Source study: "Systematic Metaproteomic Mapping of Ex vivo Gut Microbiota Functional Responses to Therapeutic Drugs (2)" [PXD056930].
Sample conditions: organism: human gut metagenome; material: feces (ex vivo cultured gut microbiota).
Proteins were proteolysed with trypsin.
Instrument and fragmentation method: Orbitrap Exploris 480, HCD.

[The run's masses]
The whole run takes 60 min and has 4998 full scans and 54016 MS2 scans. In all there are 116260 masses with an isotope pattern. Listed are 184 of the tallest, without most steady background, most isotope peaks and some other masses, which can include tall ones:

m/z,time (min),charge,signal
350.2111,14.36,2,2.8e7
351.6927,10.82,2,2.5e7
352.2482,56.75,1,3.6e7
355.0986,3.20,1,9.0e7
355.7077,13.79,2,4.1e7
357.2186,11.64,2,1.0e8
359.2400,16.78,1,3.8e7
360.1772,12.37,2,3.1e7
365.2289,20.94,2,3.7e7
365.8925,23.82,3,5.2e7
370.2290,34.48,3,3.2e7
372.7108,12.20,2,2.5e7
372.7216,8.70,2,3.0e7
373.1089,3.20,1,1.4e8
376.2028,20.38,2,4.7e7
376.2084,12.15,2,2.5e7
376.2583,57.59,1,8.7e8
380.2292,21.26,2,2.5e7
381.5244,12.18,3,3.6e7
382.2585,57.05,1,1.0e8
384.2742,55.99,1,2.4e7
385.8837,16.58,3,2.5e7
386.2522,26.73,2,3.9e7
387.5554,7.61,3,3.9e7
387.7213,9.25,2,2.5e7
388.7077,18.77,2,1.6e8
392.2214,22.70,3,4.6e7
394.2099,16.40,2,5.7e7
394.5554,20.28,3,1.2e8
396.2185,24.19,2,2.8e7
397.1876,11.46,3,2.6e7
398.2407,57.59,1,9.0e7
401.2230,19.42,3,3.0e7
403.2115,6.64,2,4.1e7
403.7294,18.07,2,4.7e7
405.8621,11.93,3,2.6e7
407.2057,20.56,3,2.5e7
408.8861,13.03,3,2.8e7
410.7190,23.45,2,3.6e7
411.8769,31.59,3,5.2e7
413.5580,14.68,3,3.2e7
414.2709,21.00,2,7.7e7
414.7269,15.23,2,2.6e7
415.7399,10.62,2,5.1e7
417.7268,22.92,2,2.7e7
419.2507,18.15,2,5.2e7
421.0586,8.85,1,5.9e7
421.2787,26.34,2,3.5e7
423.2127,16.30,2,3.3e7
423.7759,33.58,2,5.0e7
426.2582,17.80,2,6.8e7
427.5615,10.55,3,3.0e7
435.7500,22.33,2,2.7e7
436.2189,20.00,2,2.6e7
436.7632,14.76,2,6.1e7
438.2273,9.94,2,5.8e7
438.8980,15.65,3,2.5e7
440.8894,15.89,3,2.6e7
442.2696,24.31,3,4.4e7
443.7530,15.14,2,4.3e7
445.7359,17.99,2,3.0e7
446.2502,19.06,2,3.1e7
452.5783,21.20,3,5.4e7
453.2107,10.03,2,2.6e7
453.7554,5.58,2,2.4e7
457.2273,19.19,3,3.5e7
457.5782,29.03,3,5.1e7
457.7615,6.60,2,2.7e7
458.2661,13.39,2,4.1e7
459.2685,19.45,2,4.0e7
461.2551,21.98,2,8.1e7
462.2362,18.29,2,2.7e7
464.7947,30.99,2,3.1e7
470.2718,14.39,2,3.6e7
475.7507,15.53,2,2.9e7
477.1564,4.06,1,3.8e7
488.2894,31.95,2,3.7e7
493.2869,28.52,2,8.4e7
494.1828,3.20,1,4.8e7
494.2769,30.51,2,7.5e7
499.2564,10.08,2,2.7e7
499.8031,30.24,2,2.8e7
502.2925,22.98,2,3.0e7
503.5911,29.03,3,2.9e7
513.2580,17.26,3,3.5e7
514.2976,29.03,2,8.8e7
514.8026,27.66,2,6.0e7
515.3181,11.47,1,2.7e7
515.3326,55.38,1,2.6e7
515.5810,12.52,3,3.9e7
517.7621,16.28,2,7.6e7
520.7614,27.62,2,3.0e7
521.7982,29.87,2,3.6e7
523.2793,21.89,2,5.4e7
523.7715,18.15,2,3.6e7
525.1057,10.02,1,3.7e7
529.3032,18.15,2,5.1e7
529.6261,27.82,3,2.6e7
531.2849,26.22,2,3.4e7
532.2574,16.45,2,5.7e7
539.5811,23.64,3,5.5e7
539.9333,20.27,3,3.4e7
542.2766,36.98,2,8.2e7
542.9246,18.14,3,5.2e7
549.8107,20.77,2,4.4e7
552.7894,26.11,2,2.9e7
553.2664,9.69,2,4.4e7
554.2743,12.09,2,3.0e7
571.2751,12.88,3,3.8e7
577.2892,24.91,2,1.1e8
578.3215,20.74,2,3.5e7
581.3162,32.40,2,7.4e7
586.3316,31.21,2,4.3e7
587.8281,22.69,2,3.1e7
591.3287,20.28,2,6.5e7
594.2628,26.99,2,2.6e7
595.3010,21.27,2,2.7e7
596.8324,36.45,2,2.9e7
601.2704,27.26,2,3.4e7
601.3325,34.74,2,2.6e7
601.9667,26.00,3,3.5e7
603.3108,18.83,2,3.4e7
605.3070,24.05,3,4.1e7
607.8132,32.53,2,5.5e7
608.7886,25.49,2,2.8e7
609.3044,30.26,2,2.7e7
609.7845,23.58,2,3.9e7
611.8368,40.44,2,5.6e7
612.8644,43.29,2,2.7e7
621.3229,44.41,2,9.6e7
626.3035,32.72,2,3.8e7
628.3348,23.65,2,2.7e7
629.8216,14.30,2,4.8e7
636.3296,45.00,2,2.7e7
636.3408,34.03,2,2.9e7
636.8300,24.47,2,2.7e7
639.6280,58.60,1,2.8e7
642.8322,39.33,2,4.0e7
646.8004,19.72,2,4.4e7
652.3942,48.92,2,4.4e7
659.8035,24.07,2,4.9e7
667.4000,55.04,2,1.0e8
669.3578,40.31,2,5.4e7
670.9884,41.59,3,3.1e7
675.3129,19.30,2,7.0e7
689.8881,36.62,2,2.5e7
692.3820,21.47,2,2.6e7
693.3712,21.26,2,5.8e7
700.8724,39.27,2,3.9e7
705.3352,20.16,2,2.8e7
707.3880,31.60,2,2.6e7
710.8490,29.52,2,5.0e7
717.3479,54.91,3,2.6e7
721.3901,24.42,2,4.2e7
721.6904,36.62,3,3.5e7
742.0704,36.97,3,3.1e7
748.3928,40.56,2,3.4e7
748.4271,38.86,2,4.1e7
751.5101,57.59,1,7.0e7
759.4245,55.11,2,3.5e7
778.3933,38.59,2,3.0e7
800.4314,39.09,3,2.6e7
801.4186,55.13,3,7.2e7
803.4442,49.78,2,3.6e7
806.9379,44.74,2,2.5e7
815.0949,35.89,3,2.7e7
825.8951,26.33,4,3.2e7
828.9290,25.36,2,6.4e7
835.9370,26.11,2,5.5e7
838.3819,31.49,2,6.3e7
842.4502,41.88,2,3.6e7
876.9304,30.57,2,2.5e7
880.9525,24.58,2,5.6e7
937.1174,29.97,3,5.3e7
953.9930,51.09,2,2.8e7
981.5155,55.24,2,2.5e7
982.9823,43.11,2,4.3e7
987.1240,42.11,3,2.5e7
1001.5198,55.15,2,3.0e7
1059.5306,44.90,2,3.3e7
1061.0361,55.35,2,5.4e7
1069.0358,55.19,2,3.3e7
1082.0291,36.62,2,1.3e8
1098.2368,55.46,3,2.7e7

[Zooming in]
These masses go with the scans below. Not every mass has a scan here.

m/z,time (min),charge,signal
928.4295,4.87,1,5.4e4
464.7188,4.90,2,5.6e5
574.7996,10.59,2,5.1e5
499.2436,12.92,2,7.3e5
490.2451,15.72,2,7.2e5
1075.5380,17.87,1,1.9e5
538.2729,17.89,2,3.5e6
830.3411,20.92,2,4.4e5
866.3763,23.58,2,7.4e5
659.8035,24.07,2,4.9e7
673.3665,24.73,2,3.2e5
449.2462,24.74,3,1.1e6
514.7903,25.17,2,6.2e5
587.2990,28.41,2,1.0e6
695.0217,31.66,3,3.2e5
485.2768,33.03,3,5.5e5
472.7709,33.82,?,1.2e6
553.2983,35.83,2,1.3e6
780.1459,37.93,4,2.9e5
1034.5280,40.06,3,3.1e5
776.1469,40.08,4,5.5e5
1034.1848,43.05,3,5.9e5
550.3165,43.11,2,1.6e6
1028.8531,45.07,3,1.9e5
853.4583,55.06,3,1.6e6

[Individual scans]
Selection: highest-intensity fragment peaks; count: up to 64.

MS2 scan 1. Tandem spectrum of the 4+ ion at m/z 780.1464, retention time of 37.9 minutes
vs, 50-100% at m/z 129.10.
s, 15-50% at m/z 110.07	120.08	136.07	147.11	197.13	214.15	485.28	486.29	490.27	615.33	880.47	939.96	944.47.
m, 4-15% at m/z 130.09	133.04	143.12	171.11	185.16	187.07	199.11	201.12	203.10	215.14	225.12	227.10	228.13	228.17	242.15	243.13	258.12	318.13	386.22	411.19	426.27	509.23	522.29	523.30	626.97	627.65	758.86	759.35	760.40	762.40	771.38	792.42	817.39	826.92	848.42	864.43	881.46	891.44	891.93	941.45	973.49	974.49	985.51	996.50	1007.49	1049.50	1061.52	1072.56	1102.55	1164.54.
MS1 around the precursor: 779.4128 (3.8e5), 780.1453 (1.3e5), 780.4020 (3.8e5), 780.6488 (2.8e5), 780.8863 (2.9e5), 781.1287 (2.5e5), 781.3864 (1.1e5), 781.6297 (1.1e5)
Interpretation: QLEGVC(+57.02)PNHLTGIDPESVVKPEEVPM(+15.99)VK (90%)
Peak assignments: 147.11 (y1); 490.27 (y4); 944.47 (y8); 1072.56 (y9); 792.42 (y14²⁺); 985.51 (y18²⁺); 864.43 (y23³⁺); 242.15 (b2); 129.10 (y1-H2O); 130.09 (y1-NH3); 228.17 (y2-H2O); 426.27 (y4-CH4SO); 880.47 (y8-CH4SO); 225.12 (b2-NH3); 411.19 (b4-NH3); 509.23 (b9-H2O²⁺); 758.86 (b14-H2O²⁺); 759.35 (b14-NH3²⁺); 214.15 (a2); 110.07 (immonium H); 133.04 (immonium C(cam))

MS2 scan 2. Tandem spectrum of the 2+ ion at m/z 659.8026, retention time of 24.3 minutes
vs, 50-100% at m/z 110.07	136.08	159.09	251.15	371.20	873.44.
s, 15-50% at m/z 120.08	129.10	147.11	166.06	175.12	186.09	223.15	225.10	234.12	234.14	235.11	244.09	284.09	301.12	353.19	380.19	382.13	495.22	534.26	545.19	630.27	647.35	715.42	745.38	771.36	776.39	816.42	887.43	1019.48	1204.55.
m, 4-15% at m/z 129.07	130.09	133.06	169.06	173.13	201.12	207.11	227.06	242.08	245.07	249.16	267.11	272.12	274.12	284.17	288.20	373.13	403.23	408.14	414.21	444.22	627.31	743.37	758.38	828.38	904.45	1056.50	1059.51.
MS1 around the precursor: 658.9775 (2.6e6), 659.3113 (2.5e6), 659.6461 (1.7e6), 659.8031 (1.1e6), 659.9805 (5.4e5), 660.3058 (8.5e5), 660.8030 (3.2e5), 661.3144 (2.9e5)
Interpretation: GSDWGADQEVVR (90%)
Peak assignments: 175.12 (y1); 745.38 (y6); 816.42 (y7); 873.44 (y8); 1059.51 (y9); 242.08 (b3-H2O); 159.09 (immonium W)
Likely co-fragmented peptide: LHEDYIGQDQELYHSK (3+), giving 147.11 (y1); 234.14 (y2); 251.15 (b2); 371.20 (y3); 380.19 (b3); 495.22 (b4); 534.26 (y4); 647.35 (y5); 771.36 (b6); 776.39 (y6); 828.38 (b7); 904.45 (y7); 1019.48 (y8); 1204.55 (y10)

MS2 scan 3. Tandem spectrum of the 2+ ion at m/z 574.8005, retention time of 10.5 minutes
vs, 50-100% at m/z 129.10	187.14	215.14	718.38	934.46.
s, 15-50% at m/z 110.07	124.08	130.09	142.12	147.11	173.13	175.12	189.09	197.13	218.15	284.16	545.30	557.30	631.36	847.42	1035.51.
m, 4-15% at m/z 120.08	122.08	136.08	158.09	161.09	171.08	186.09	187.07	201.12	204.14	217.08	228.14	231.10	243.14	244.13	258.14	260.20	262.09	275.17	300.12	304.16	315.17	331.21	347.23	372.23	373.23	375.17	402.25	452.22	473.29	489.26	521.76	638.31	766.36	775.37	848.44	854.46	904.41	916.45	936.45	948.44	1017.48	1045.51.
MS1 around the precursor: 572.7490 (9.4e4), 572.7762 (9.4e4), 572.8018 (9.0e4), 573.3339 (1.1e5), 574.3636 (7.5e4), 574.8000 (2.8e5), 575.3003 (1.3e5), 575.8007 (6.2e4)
Interpretation: ITSESGTAAGVR (99%)
Peak assignments: 175.12 (y1); 331.21 (y3); 402.25 (y4); 473.29 (y5); 631.36 (y7); 718.38 (y8); 847.42 (y9); 934.46 (y10); 1035.51 (y11); 215.14 (b2); 158.09 (y1-NH3); 916.45 (y10-H2O); 1017.48 (y11-H2O); 197.13 (b2-H2O); 284.16 (b3-H2O); 187.14 (a2); 161.09 (int. TS-CO); 171.08 (int. TS-H2O); 189.09 (int. TS); 217.08 (int. SE); 228.14 (int. AGV)

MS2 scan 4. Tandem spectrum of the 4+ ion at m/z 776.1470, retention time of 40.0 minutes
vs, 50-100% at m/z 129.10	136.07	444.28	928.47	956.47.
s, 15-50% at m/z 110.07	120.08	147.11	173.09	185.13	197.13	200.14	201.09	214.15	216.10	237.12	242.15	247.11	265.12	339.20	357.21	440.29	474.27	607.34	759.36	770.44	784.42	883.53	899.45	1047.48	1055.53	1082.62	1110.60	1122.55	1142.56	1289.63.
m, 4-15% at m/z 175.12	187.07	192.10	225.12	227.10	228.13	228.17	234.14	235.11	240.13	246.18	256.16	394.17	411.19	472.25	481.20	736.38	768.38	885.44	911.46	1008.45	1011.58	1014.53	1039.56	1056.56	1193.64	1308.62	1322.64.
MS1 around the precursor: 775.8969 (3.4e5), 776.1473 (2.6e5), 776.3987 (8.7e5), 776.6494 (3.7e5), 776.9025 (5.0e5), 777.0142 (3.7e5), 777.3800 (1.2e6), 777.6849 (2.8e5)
Relative to scan 1, the neutral mass is about 16.00 Da lighter. The peaks in common include scan 1's b2 and y1. Moved by the same mass, divided by the ion's charge: scan 1's y4 to 474.27, y8 to 928.47, y9 to 1056.56, y14²⁺ to 784.42.
Interpretation: QLEGVC(+57.02)PNHLTGIDPESVVKPEEVPMVK (90%)
Peak assignments: 147.11 (y1); 246.18 (y2); 474.27 (y4); 928.47 (y8); 1056.56 (y9); 784.42 (y14²⁺); 242.15 (b2); 129.10 (y1-H2O); 228.17 (y2-H2O); 225.12 (b2-NH3); 411.19 (b4-NH3); 759.36 (b14-NH3²⁺); 214.15 (a2); 110.07 (immonium H)

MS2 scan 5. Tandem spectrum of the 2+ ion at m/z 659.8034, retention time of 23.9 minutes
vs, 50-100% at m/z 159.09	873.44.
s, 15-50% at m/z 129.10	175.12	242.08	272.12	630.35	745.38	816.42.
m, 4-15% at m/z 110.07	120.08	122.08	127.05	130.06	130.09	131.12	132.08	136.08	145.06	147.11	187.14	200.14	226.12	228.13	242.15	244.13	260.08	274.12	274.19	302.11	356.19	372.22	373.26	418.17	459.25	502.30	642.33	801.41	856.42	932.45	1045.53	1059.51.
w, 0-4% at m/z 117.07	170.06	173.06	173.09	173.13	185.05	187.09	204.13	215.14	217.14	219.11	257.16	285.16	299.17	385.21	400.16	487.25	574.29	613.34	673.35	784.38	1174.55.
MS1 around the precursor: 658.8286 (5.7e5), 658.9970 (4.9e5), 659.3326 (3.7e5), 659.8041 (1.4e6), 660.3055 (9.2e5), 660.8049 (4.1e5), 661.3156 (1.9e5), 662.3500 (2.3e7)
Same precursor as scan 2 and at about the same time. Recurring here: scan 2's y1, y6, y7, y8 and y9.
Interpretation: GSDWGADQEVVR (99%)
Peak assignments: 175.12 (y1); 274.19 (y2); 373.26 (y3); 502.30 (y4); 630.35 (y5); 745.38 (y6); 816.42 (y7); 873.44 (y8); 1059.51 (y9); 1174.55 (y10); 145.06 (b2); 260.08 (b3); 257.16 (y2-NH3); 856.42 (y8-NH3); 127.05 (b2-H2O); 242.08 (b3-H2O); 117.07 (a2); 274.12 (int. DW-CO); 302.11 (int. DW); 159.09 (immonium W)

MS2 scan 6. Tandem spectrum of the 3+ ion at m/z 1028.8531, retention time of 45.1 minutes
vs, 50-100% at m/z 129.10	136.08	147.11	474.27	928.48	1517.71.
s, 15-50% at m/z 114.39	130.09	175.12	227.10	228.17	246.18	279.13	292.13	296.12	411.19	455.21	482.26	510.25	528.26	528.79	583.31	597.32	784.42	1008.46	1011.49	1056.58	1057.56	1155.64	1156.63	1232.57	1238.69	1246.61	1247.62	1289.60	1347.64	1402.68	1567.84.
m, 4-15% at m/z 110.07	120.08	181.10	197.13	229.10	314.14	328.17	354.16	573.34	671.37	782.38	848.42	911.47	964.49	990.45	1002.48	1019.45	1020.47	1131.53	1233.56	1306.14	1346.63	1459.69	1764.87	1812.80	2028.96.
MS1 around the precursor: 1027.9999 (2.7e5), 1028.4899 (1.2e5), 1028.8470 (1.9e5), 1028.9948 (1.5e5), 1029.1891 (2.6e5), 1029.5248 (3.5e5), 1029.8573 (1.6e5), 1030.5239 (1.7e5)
Compared with scan 4, this peptide measures about 17.02 Da lighter. Recurring here: that scan's y1, y2, y4, y8, y9 and y14²⁺.
Interpretation: (-17.03)-QLEGVC(+57.02)PNHLTGIDPESVVKPEEVPMVK (99%)
Peak assignments: 147.11 (y1); 246.18 (y2); 474.27 (y4); 573.34 (y5); 928.48 (y8); 1056.58 (y9); 528.79 (y9²⁺); 1155.64 (y10); 671.37 (y12²⁺); 1567.84 (y14); 784.42 (y14²⁺); 354.16 (b3); 411.19 (b4); 510.25 (b5); 1131.53 (b10); 1232.57 (b11); 1289.60 (b12); 1402.68 (b13); 1517.71 (b14); 2028.96 (b19); 1306.14 (b24²⁺); 129.10 (y1-H2O); 130.09 (y1-NH3); 228.17 (y2-H2O); 197.13 (a2); 482.26 (a5); 227.10 (int. PE); 229.10 (int. PM); 296.12 (int. PES-H2O); 314.14 (int. PES); 328.17 (int. VPM); 455.21 (int. IDPE); 110.07 (immonium H)

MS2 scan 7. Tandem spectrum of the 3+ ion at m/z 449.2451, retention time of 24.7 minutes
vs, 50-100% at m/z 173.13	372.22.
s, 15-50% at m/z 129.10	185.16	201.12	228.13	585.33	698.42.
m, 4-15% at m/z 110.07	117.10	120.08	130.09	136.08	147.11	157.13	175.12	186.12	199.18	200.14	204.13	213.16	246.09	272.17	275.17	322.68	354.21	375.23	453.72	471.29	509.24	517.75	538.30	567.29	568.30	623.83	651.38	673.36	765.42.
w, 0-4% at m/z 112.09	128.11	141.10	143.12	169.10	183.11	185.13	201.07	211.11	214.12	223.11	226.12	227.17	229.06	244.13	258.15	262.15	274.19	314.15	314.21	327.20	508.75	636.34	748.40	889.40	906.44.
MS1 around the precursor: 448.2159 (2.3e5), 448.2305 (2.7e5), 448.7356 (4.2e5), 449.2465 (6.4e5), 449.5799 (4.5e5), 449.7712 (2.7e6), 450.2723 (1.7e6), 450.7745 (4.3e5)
Interpretation: VLVQFDESRPR (99%)
Peak assignments: 175.12 (y1); 272.17 (y2); 258.15 (y4²⁺); 322.68 (y5²⁺); 906.44 (y7); 453.72 (y7²⁺); 517.75 (y8²⁺); 567.29 (y9²⁺); 623.83 (y10²⁺); 213.16 (b2); 889.40 (y7-NH3); 508.75 (y8-H2O²⁺); 509.24 (y8-NH3²⁺); 185.16 (a2); 673.36 (p²⁺); 112.09 (immonium R-NH3); 120.08 (immonium F)
Likely co-fragmented peptide: SLLNVPAGK (2+), giving 147.11 (y1); 201.12 (b2); 204.13 (y2); 275.17 (y3); 314.21 (b3); 372.22 (y4); 471.29 (y5); 585.33 (y6); 698.42 (y7)

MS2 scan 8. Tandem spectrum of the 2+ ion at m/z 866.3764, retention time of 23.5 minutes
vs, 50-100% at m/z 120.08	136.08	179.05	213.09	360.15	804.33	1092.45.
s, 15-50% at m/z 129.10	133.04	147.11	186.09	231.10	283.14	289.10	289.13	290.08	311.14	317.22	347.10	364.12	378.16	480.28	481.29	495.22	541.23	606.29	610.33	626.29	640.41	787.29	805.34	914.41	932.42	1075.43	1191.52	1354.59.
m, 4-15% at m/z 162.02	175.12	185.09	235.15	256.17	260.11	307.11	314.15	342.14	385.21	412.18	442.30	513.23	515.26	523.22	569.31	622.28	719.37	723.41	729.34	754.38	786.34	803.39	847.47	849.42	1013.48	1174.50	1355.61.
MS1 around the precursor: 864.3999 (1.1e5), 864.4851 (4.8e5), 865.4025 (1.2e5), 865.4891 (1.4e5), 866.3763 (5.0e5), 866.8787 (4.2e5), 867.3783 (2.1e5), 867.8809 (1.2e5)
Interpretation: ETFYVC(+57.02)KPSQGAGQC(+57.02) (99%)
Peak assignments: 179.05 (y1); 307.11 (y2); 364.12 (y3); 804.33 (y8); 932.42 (y9); 1092.45 (y10); 1191.52 (y11); 1354.59 (y12); 231.10 (b2); 378.16 (b3); 541.23 (b4); 513.23 (b8²⁺); 289.10 (y2-H2O); 290.08 (y2-NH3); 347.10 (y3-NH3); 787.29 (y8-NH3); 914.41 (y9-H2O); 1075.43 (y10-NH3); 1174.50 (y11-NH3); 213.09 (b2-H2O); 360.15 (b3-H2O); 523.22 (b4-H2O); 622.28 (b5-H2O); 185.09 (int. PS); 186.09 (int. QG); 260.11 (int. VC(+57.02)); 283.14 (int. FY-CO); 289.13 (int. C(+57.02)K); 311.14 (int. FY); 314.15 (int. QGAG); 412.18 (int. TFY); 120.08 (immonium F); 133.04 (immonium C(cam)); 136.08 (immonium Y)

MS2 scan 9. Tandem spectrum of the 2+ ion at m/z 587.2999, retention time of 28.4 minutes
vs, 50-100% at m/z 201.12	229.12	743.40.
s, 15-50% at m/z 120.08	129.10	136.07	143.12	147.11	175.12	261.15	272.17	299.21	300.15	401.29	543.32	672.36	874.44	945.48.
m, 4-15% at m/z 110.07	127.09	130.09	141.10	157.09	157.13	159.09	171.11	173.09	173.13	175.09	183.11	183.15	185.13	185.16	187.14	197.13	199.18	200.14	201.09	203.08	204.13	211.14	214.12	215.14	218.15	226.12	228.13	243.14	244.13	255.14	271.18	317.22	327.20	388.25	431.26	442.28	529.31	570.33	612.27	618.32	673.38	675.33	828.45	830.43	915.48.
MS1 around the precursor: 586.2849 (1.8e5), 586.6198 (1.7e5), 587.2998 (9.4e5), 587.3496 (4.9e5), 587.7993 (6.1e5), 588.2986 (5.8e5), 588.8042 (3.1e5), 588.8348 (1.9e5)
Interpretation: DIAMAETGIPR (99%)
Peak assignments: 175.12 (y1); 272.17 (y2); 442.28 (y4); 543.32 (y5); 672.36 (y6); 743.40 (y7); 874.44 (y8); 945.48 (y9); 229.12 (b2); 300.15 (b3); 255.14 (y2-NH3); 201.12 (a2); 143.12 (int. GI-CO); 157.13 (int. IA-CO); 171.11 (int. GI); 173.09 (int. AE-CO); 175.09 (int. AM-CO); 183.15 (int. IP-CO); 185.13 (int. IA); 201.09 (int. AE); 203.08 (int. AM); 211.14 (int. IP)

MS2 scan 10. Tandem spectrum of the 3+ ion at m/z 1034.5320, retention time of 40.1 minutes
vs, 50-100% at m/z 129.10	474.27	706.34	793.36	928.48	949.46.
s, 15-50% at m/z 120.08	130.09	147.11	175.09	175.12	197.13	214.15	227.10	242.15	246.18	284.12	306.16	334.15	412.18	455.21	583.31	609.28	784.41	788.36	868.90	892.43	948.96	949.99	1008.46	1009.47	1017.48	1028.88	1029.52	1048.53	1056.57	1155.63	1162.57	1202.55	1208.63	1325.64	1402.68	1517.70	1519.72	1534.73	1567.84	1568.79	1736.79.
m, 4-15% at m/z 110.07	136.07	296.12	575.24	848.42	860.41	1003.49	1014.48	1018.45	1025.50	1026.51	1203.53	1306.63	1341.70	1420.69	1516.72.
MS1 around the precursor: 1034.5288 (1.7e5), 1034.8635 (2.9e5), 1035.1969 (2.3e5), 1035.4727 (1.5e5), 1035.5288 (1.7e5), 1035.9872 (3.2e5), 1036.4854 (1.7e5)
Same neutral mass as scan 4, at another charge and at about the same time. Shared peaks include that scan's b2, y1, y2, y4, y8, y9 and y14²⁺.
Interpretation: QLEGVC(+57.02)PNHLTGIDPESVVKPEEVPMVK (90%)
Peak assignments: 147.11 (y1); 246.18 (y2); 474.27 (y4); 928.48 (y8); 1056.57 (y9); 1155.63 (y10); 1567.84 (y14); 784.41 (y14²⁺); 242.15 (b2); 1306.63 (b12); 1534.73 (b14); 129.10 (y1-H2O); 130.09 (y1-NH3); 1018.45 (b9-NH3); 1402.68 (b13-NH3); 1516.72 (b14-H2O); 1517.70 (b14-NH3); 1014.48 (b19-H2O²⁺); 214.15 (a2); 455.21 (int. IDPE); 110.07 (immonium H)
Likely co-fragmented peptide: FWPADQYNVGVSPPSYDK (2+), giving 334.15 (b2); 609.28 (y5); 706.34 (y6); 793.36 (y7); 892.43 (y8); 949.46 (y9); 1048.53 (y10); 1162.57 (y11)

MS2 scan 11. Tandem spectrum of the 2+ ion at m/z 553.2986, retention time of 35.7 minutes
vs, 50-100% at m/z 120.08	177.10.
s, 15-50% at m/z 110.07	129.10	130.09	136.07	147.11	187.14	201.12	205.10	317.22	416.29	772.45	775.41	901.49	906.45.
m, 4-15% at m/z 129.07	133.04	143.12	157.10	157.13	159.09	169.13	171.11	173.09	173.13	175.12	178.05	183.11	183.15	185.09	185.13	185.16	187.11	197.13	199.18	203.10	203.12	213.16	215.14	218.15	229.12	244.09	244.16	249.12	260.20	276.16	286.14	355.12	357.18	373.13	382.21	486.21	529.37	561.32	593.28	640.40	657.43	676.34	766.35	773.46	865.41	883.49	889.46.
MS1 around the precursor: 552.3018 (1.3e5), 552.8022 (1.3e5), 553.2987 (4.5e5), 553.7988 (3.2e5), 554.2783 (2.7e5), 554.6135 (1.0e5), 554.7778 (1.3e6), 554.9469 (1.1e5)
Interpretation: GFEDQLVGLK (99%)
Peak assignments: 147.11 (y1); 260.20 (y2); 317.22 (y3); 416.29 (y4); 529.37 (y5); 657.43 (y6); 772.45 (y7); 901.49 (y8); 205.10 (b2); 129.10 (y1-H2O); 130.09 (y1-NH3); 640.40 (y6-NH3); 177.10 (a2); 143.12 (int. GL-CO); 157.10 (int. VG); 171.11 (int. GL); 185.16 (int. LV-CO); 213.16 (int. LV); 244.09 (int. DQ); 357.18 (int. DQL); 373.13 (int. EDQ); 486.21 (int. EDQL); 120.08 (immonium F)

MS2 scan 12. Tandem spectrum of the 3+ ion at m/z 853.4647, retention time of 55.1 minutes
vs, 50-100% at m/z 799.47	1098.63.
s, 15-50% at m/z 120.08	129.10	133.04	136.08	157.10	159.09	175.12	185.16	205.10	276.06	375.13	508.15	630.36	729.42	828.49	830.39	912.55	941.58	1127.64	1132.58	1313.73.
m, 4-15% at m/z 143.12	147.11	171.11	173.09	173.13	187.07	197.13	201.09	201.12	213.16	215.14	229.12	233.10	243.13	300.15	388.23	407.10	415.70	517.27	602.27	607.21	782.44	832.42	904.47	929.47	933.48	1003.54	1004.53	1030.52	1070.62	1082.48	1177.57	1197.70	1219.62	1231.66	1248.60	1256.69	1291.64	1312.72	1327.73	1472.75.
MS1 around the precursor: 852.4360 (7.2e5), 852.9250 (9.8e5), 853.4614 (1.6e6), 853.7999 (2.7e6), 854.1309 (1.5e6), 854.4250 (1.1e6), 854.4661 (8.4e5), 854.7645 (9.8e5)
Interpretation: no peptide assigned

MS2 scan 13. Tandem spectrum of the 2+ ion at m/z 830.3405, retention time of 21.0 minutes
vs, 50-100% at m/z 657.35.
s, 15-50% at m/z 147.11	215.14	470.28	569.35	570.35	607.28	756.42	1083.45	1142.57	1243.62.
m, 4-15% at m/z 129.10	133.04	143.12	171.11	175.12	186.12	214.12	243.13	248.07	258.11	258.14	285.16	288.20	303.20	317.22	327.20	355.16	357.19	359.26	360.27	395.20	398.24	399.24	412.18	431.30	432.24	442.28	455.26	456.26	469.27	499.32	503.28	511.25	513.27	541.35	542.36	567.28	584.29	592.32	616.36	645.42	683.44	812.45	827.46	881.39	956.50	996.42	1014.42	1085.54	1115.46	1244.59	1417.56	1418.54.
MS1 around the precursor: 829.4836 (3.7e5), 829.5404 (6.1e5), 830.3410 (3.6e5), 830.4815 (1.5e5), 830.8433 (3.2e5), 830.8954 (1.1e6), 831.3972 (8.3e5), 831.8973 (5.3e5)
Interpretation: EISSC(+57.02)SN(+0.98)C(+57.02)EAFQAR (90%)
Peak assignments: 175.12 (y1); 592.32 (y5); 881.39 (y7); 996.42 (y8); 1083.45 (y9); 243.13 (b2); 215.14 (a2); 133.04 (immonium C(cam))

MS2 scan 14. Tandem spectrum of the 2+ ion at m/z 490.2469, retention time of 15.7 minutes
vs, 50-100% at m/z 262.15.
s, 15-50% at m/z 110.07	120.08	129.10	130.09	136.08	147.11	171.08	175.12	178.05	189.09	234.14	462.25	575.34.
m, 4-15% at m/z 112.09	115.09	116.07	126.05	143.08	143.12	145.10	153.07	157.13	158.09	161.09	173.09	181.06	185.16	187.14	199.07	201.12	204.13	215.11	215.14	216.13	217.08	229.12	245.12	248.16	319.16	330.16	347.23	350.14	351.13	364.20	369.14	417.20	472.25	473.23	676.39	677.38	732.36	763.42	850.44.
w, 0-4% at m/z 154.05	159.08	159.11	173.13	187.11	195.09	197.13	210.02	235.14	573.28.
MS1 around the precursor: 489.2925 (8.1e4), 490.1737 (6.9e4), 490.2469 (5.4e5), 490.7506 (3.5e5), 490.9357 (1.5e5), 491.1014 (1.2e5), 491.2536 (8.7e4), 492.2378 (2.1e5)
Interpretation: ESSTIDLSK (90%)
Peak assignments: 147.11 (y1); 234.14 (y2); 347.23 (y3); 462.25 (y4); 575.34 (y5); 676.39 (y6); 763.42 (y7); 217.08 (b2); 129.10 (y1-H2O); 130.09 (y1-NH3); 216.13 (y2-H2O); 199.07 (b2-H2O); 189.09 (a2); 330.16 (int. TID); 417.20 (int. STID)

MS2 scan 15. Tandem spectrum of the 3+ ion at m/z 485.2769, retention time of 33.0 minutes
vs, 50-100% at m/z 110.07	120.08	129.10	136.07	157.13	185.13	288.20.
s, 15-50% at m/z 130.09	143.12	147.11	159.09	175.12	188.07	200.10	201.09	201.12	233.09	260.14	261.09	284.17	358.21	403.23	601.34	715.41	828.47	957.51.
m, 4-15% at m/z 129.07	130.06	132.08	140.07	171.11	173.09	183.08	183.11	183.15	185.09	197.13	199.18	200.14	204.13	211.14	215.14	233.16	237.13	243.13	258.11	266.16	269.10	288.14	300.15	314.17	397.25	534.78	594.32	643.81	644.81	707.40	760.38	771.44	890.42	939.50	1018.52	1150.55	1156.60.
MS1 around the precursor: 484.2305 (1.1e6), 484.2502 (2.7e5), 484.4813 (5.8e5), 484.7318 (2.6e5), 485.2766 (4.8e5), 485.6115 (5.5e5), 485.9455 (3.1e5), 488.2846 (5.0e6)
Interpretation: IAIAQEGGIGFIHK (80%); alternatively IALAQEGGIGFIHK (20%)
These differ only by I and L, which have the same mass.
Peak assignments, taking the likeliest candidate: 147.11 (y1); 284.17 (y2); 397.25 (y3); 601.34 (y5); 771.44 (y7); 828.47 (y8); 957.51 (y9); 1156.60 (y11); 185.13 (b2); 129.10 (y1-H2O); 130.09 (y1-NH3); 266.16 (y2-H2O); 939.50 (y9-H2O); 157.13 (a2); 110.07 (immonium H); 120.08 (immonium F)

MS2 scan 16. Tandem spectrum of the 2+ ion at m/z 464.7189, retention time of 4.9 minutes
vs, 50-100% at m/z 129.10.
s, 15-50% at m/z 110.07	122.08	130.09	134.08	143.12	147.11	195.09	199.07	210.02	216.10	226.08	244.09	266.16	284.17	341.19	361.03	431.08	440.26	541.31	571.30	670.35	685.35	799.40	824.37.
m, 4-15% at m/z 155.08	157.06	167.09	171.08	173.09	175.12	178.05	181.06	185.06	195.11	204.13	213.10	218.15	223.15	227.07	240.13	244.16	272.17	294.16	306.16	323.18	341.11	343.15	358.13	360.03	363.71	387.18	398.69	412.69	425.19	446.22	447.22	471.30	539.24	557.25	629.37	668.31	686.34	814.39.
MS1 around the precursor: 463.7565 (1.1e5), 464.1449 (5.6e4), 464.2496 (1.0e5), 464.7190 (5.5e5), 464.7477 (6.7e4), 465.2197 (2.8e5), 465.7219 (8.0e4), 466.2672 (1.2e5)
Interpretation: NENMVGHK (99%)
Peak assignments: 147.11 (y1); 284.17 (y2); 341.19 (y3); 440.26 (y4); 571.30 (y5); 685.35 (y6); 814.39 (y7); 244.09 (b2); 358.13 (b3); 129.10 (y1-H2O); 130.09 (y1-NH3); 266.16 (y2-H2O); 323.18 (y3-H2O); 398.69 (y7-H2O²⁺); 226.08 (b2-H2O); 227.07 (b2-NH3); 341.11 (b3-NH3); 216.10 (a2); 294.16 (int. VGH); 425.19 (int. MVGH); 110.07 (immonium H)

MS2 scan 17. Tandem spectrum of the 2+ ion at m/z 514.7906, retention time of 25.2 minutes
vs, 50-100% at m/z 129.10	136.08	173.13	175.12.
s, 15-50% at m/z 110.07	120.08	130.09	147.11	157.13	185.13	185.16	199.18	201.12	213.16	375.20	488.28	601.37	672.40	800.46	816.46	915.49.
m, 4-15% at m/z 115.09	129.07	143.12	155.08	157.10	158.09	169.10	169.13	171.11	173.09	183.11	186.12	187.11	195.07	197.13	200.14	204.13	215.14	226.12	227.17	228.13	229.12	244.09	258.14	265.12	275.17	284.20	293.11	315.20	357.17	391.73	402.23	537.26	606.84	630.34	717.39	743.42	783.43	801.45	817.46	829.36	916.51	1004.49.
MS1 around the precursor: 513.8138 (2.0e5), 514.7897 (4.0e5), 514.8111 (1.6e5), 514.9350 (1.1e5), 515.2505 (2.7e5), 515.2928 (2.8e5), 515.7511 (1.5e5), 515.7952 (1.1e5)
Interpretation: LDQALLAER (99%)
Peak assignments: 175.12 (y1); 375.20 (y3); 488.28 (y4); 601.37 (y5); 672.40 (y6); 800.46 (y7); 915.49 (y8); 229.12 (b2); 357.17 (b3); 158.09 (y1-NH3); 783.43 (y7-NH3); 391.73 (y7-H2O²⁺); 201.12 (a2)

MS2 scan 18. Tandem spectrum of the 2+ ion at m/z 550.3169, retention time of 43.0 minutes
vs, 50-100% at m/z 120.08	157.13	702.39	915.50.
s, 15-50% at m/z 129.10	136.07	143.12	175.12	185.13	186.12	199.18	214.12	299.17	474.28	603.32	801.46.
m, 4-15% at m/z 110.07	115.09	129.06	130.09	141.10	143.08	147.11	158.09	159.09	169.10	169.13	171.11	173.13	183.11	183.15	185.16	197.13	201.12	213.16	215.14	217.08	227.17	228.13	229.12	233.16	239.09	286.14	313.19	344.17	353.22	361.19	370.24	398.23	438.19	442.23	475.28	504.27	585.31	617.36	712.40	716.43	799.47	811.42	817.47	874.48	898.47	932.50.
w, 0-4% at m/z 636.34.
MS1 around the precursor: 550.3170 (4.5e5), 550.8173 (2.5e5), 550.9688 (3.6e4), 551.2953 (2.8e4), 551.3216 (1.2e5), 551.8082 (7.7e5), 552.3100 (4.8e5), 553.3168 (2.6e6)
Interpretation: ALNVVEIWR (98%)
Peak assignments: 175.12 (y1); 361.19 (y2); 474.28 (y3); 603.32 (y4); 702.39 (y5); 801.46 (y6); 915.50 (y7); 185.13 (b2); 299.17 (b3); 398.23 (b4); 158.09 (y1-NH3); 344.17 (y2-NH3); 585.31 (y4-H2O); 898.47 (y7-NH3); 157.13 (a2); 370.24 (a4); 186.12 (int. NV-CO); 201.12 (int. VE-CO); 214.12 (int. NV); 228.13 (int. LN); 229.12 (int. VE); 313.19 (int. NVV); 442.23 (int. NVVE); 159.09 (immonium W)

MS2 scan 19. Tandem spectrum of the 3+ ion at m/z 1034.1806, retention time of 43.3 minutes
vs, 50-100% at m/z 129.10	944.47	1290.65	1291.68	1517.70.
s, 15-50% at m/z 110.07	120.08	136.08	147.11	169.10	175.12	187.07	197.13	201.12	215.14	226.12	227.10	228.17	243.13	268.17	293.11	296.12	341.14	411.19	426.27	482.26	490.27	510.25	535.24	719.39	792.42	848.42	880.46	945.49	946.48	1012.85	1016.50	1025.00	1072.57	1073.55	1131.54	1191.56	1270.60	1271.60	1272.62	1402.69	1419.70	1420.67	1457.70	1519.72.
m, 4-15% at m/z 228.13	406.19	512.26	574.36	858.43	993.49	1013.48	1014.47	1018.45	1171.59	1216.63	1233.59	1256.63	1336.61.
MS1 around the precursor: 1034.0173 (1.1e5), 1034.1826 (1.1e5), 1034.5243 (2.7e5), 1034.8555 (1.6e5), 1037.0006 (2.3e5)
Against scan 6, this peptide measures about 15.98 Da heavier. Shared peaks include that scan's b4, b5, b10, b13, b14 and y1. Moved by the same mass, divided by the ion's charge: that scan's y4 to 490.27, y8 to 944.47, y9 to 1072.57, y14²⁺ to 792.42.
Interpretation: (-17.03)-QLEGVC(+57.02)PNHLTGIDPESVVKPEEVPM(+15.99)VK (90%)
Peak assignments: 147.11 (y1); 490.27 (y4); 944.47 (y8); 1072.57 (y9); 792.42 (y14²⁺); 411.19 (b4); 510.25 (b5); 1018.45 (b9); 1131.54 (b10); 1402.69 (b13); 1517.70 (b14); 129.10 (y1-H2O); 228.17 (y2-H2O); 426.27 (y4-CH4SO); 1271.60 (b12-H2O); 197.13 (a2); 482.26 (a5); 1012.85 (p-CH4SO³⁺); 110.07 (immonium H)

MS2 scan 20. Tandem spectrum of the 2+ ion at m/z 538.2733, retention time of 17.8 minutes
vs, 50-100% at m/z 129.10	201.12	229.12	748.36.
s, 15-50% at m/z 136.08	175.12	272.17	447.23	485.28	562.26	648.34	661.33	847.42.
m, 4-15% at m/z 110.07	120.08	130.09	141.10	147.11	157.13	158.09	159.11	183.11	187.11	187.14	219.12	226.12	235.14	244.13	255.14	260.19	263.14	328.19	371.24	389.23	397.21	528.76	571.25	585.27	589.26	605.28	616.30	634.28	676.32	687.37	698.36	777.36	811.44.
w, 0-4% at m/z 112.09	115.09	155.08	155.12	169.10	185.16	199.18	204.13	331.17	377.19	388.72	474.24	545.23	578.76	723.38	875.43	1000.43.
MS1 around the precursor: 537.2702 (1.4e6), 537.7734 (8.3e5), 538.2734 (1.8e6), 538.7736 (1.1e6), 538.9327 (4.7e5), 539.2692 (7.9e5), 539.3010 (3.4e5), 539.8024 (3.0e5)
Interpretation: DIVSVDGSQR (95%)
Peak assignments: 175.12 (y1); 447.23 (y4); 562.26 (y5); 661.33 (y6); 748.36 (y7); 847.42 (y8); 229.12 (b2); 328.19 (b3); 158.09 (y1-NH3); 545.23 (y5-NH3); 397.21 (b4-H2O); 201.12 (a2); 159.11 (int. VS-CO); 169.10 (int. VS-H2O); 187.11 (int. VS); 112.09 (immonium R-NH3)

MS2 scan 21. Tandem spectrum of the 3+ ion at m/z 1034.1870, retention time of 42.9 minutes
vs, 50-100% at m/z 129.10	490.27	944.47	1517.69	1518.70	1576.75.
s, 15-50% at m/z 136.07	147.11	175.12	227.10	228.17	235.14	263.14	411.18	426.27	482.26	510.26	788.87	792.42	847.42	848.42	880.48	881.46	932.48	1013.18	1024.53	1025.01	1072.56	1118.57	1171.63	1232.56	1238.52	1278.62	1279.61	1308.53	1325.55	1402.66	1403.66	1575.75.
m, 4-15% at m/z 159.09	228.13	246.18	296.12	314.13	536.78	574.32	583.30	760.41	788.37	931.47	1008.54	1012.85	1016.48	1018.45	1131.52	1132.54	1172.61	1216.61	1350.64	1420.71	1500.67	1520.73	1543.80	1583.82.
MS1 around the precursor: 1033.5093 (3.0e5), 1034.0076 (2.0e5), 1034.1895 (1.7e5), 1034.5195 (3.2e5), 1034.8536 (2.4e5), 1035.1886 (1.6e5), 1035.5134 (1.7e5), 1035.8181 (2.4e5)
Same precursor as scan 19 and at about the same time. Recurring here: that scan's b10, b13, b14, y1, y4, y8, y9 and y14²⁺.
Interpretation: (-17.03)-QLEGVC(+57.02)PNHLTGIDPESVVKPEEVPM(+15.99)VK (99%)
Peak assignments: 147.11 (y1); 246.18 (y2); 490.27 (y4); 847.42 (y7); 944.47 (y8); 1072.56 (y9); 536.78 (y9²⁺); 1171.63 (y10); 1583.82 (y14); 792.42 (y14²⁺); 411.18 (b4); 510.26 (b5); 1018.45 (b9); 1131.52 (b10); 1232.56 (b11); 1402.66 (b13); 1517.69 (b14); 129.10 (y1-H2O); 228.17 (y2-H2O); 426.27 (y4-CH4SO); 880.48 (y8-CH4SO); 1500.67 (b14-NH3); 1118.57 (b21-H2O²⁺); 482.26 (a5); 1012.85 (p-CH4SO³⁺); 296.12 (int. PES-H2O); 314.13 (int. PES); 1013.18 (p-CH4SO³⁺ iso1); 1403.66 (b13 iso1); 1518.70 (b14 iso1)

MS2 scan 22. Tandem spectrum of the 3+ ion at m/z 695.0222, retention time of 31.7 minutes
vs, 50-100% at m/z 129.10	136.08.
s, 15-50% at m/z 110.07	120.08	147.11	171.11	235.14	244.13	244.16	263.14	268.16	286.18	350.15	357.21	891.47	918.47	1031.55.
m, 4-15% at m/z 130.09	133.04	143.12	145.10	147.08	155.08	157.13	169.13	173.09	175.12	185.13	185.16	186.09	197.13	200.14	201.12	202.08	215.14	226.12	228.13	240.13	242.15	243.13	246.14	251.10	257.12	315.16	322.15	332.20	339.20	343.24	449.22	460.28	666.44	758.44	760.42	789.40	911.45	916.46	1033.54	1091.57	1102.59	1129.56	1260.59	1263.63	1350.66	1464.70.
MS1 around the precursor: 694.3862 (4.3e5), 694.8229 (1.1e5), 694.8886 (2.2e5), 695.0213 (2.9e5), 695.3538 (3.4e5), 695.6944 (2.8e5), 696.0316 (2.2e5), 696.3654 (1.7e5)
Interpretation: VYSGVLNSGDTVMNSVKGQK (99%)
Peak assignments: 147.11 (y1); 332.20 (y3); 460.28 (y4); 760.42 (y7); 891.47 (y8); 1091.57 (y10); 1263.63 (y12); 1350.66 (y13); 1464.70 (y14); 789.40 (y15²⁺); 263.14 (b2); 129.10 (y1-H2O); 130.09 (y1-NH3); 315.16 (y3-NH3); 235.14 (a2); 226.12 (int. SGV-H2O); 244.13 (int. SGV); 136.08 (immonium Y)

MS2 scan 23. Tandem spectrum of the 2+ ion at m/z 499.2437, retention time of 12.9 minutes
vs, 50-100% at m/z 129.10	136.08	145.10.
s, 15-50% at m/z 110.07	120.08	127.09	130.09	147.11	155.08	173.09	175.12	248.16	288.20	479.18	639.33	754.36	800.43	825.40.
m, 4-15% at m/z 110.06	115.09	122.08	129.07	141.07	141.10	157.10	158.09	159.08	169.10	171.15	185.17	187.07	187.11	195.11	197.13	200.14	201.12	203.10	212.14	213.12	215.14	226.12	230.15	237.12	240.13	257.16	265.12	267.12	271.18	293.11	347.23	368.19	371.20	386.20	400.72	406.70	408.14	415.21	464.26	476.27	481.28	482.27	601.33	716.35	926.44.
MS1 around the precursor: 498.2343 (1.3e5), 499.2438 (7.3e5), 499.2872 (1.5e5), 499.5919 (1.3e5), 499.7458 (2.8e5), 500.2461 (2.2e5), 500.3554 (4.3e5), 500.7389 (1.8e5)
Interpretation: ATADYEVTK (99%)
Peak assignments: 147.11 (y1); 248.16 (y2); 347.23 (y3); 476.27 (y4); 639.33 (y5); 754.36 (y6); 825.40 (y7); 926.44 (y8); 173.09 (b2); 129.10 (y1-H2O); 130.09 (y1-NH3); 230.15 (y2-H2O); 155.08 (b2-H2O); 226.12 (b3-H2O); 145.10 (a2); 159.08 (int. AD-CO); 187.07 (int. AD); 201.12 (int. VT); 265.12 (int. YE-CO); 293.11 (int. YE); 408.14 (int. DYE); 479.18 (int. ADYE); 136.08 (immonium Y)

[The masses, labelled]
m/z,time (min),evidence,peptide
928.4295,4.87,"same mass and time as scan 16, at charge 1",NENMVGHK
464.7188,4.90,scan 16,NENMVGHK
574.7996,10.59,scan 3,ITSESGTAAGVR
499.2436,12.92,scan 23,ATADYEVTK
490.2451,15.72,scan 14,ESSTIDLSK
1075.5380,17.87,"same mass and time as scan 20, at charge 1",DIVSVDGSQR
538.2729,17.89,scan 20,DIVSVDGSQR
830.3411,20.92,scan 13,EISSC(+57.02)SN(+0.98)C(+57.02)EAFQAR
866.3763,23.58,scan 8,ETFYVC(+57.02)KPSQGAGQC(+57.02)
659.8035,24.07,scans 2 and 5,GSDWGADQEVVR
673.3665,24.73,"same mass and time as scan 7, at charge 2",VLVQFDESRPR
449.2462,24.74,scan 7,VLVQFDESRPR
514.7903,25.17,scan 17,LDQALLAER
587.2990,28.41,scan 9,DIAMAETGIPR
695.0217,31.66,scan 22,VYSGVLNSGDTVMNSVKGQK
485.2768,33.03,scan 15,IAIAQEGGIGFIHK (I or L uncertain)
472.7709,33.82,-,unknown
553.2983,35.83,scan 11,GFEDQLVGLK
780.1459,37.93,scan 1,QLEGVC(+57.02)PNHLTGIDPESVVKPEEVPM(+15.99)VK
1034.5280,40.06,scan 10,QLEGVC(+57.02)PNHLTGIDPESVVKPEEVPMVK
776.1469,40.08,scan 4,QLEGVC(+57.02)PNHLTGIDPESVVKPEEVPMVK
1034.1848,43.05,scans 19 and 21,(-17.03)-QLEGVC(+57.02)PNHLTGIDPESVVKPEEVPM(+15.99)VK
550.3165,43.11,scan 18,ALNVVEIWR
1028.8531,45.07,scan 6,(-17.03)-QLEGVC(+57.02)PNHLTGIDPESVVKPEEVPMVK
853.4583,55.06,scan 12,unknown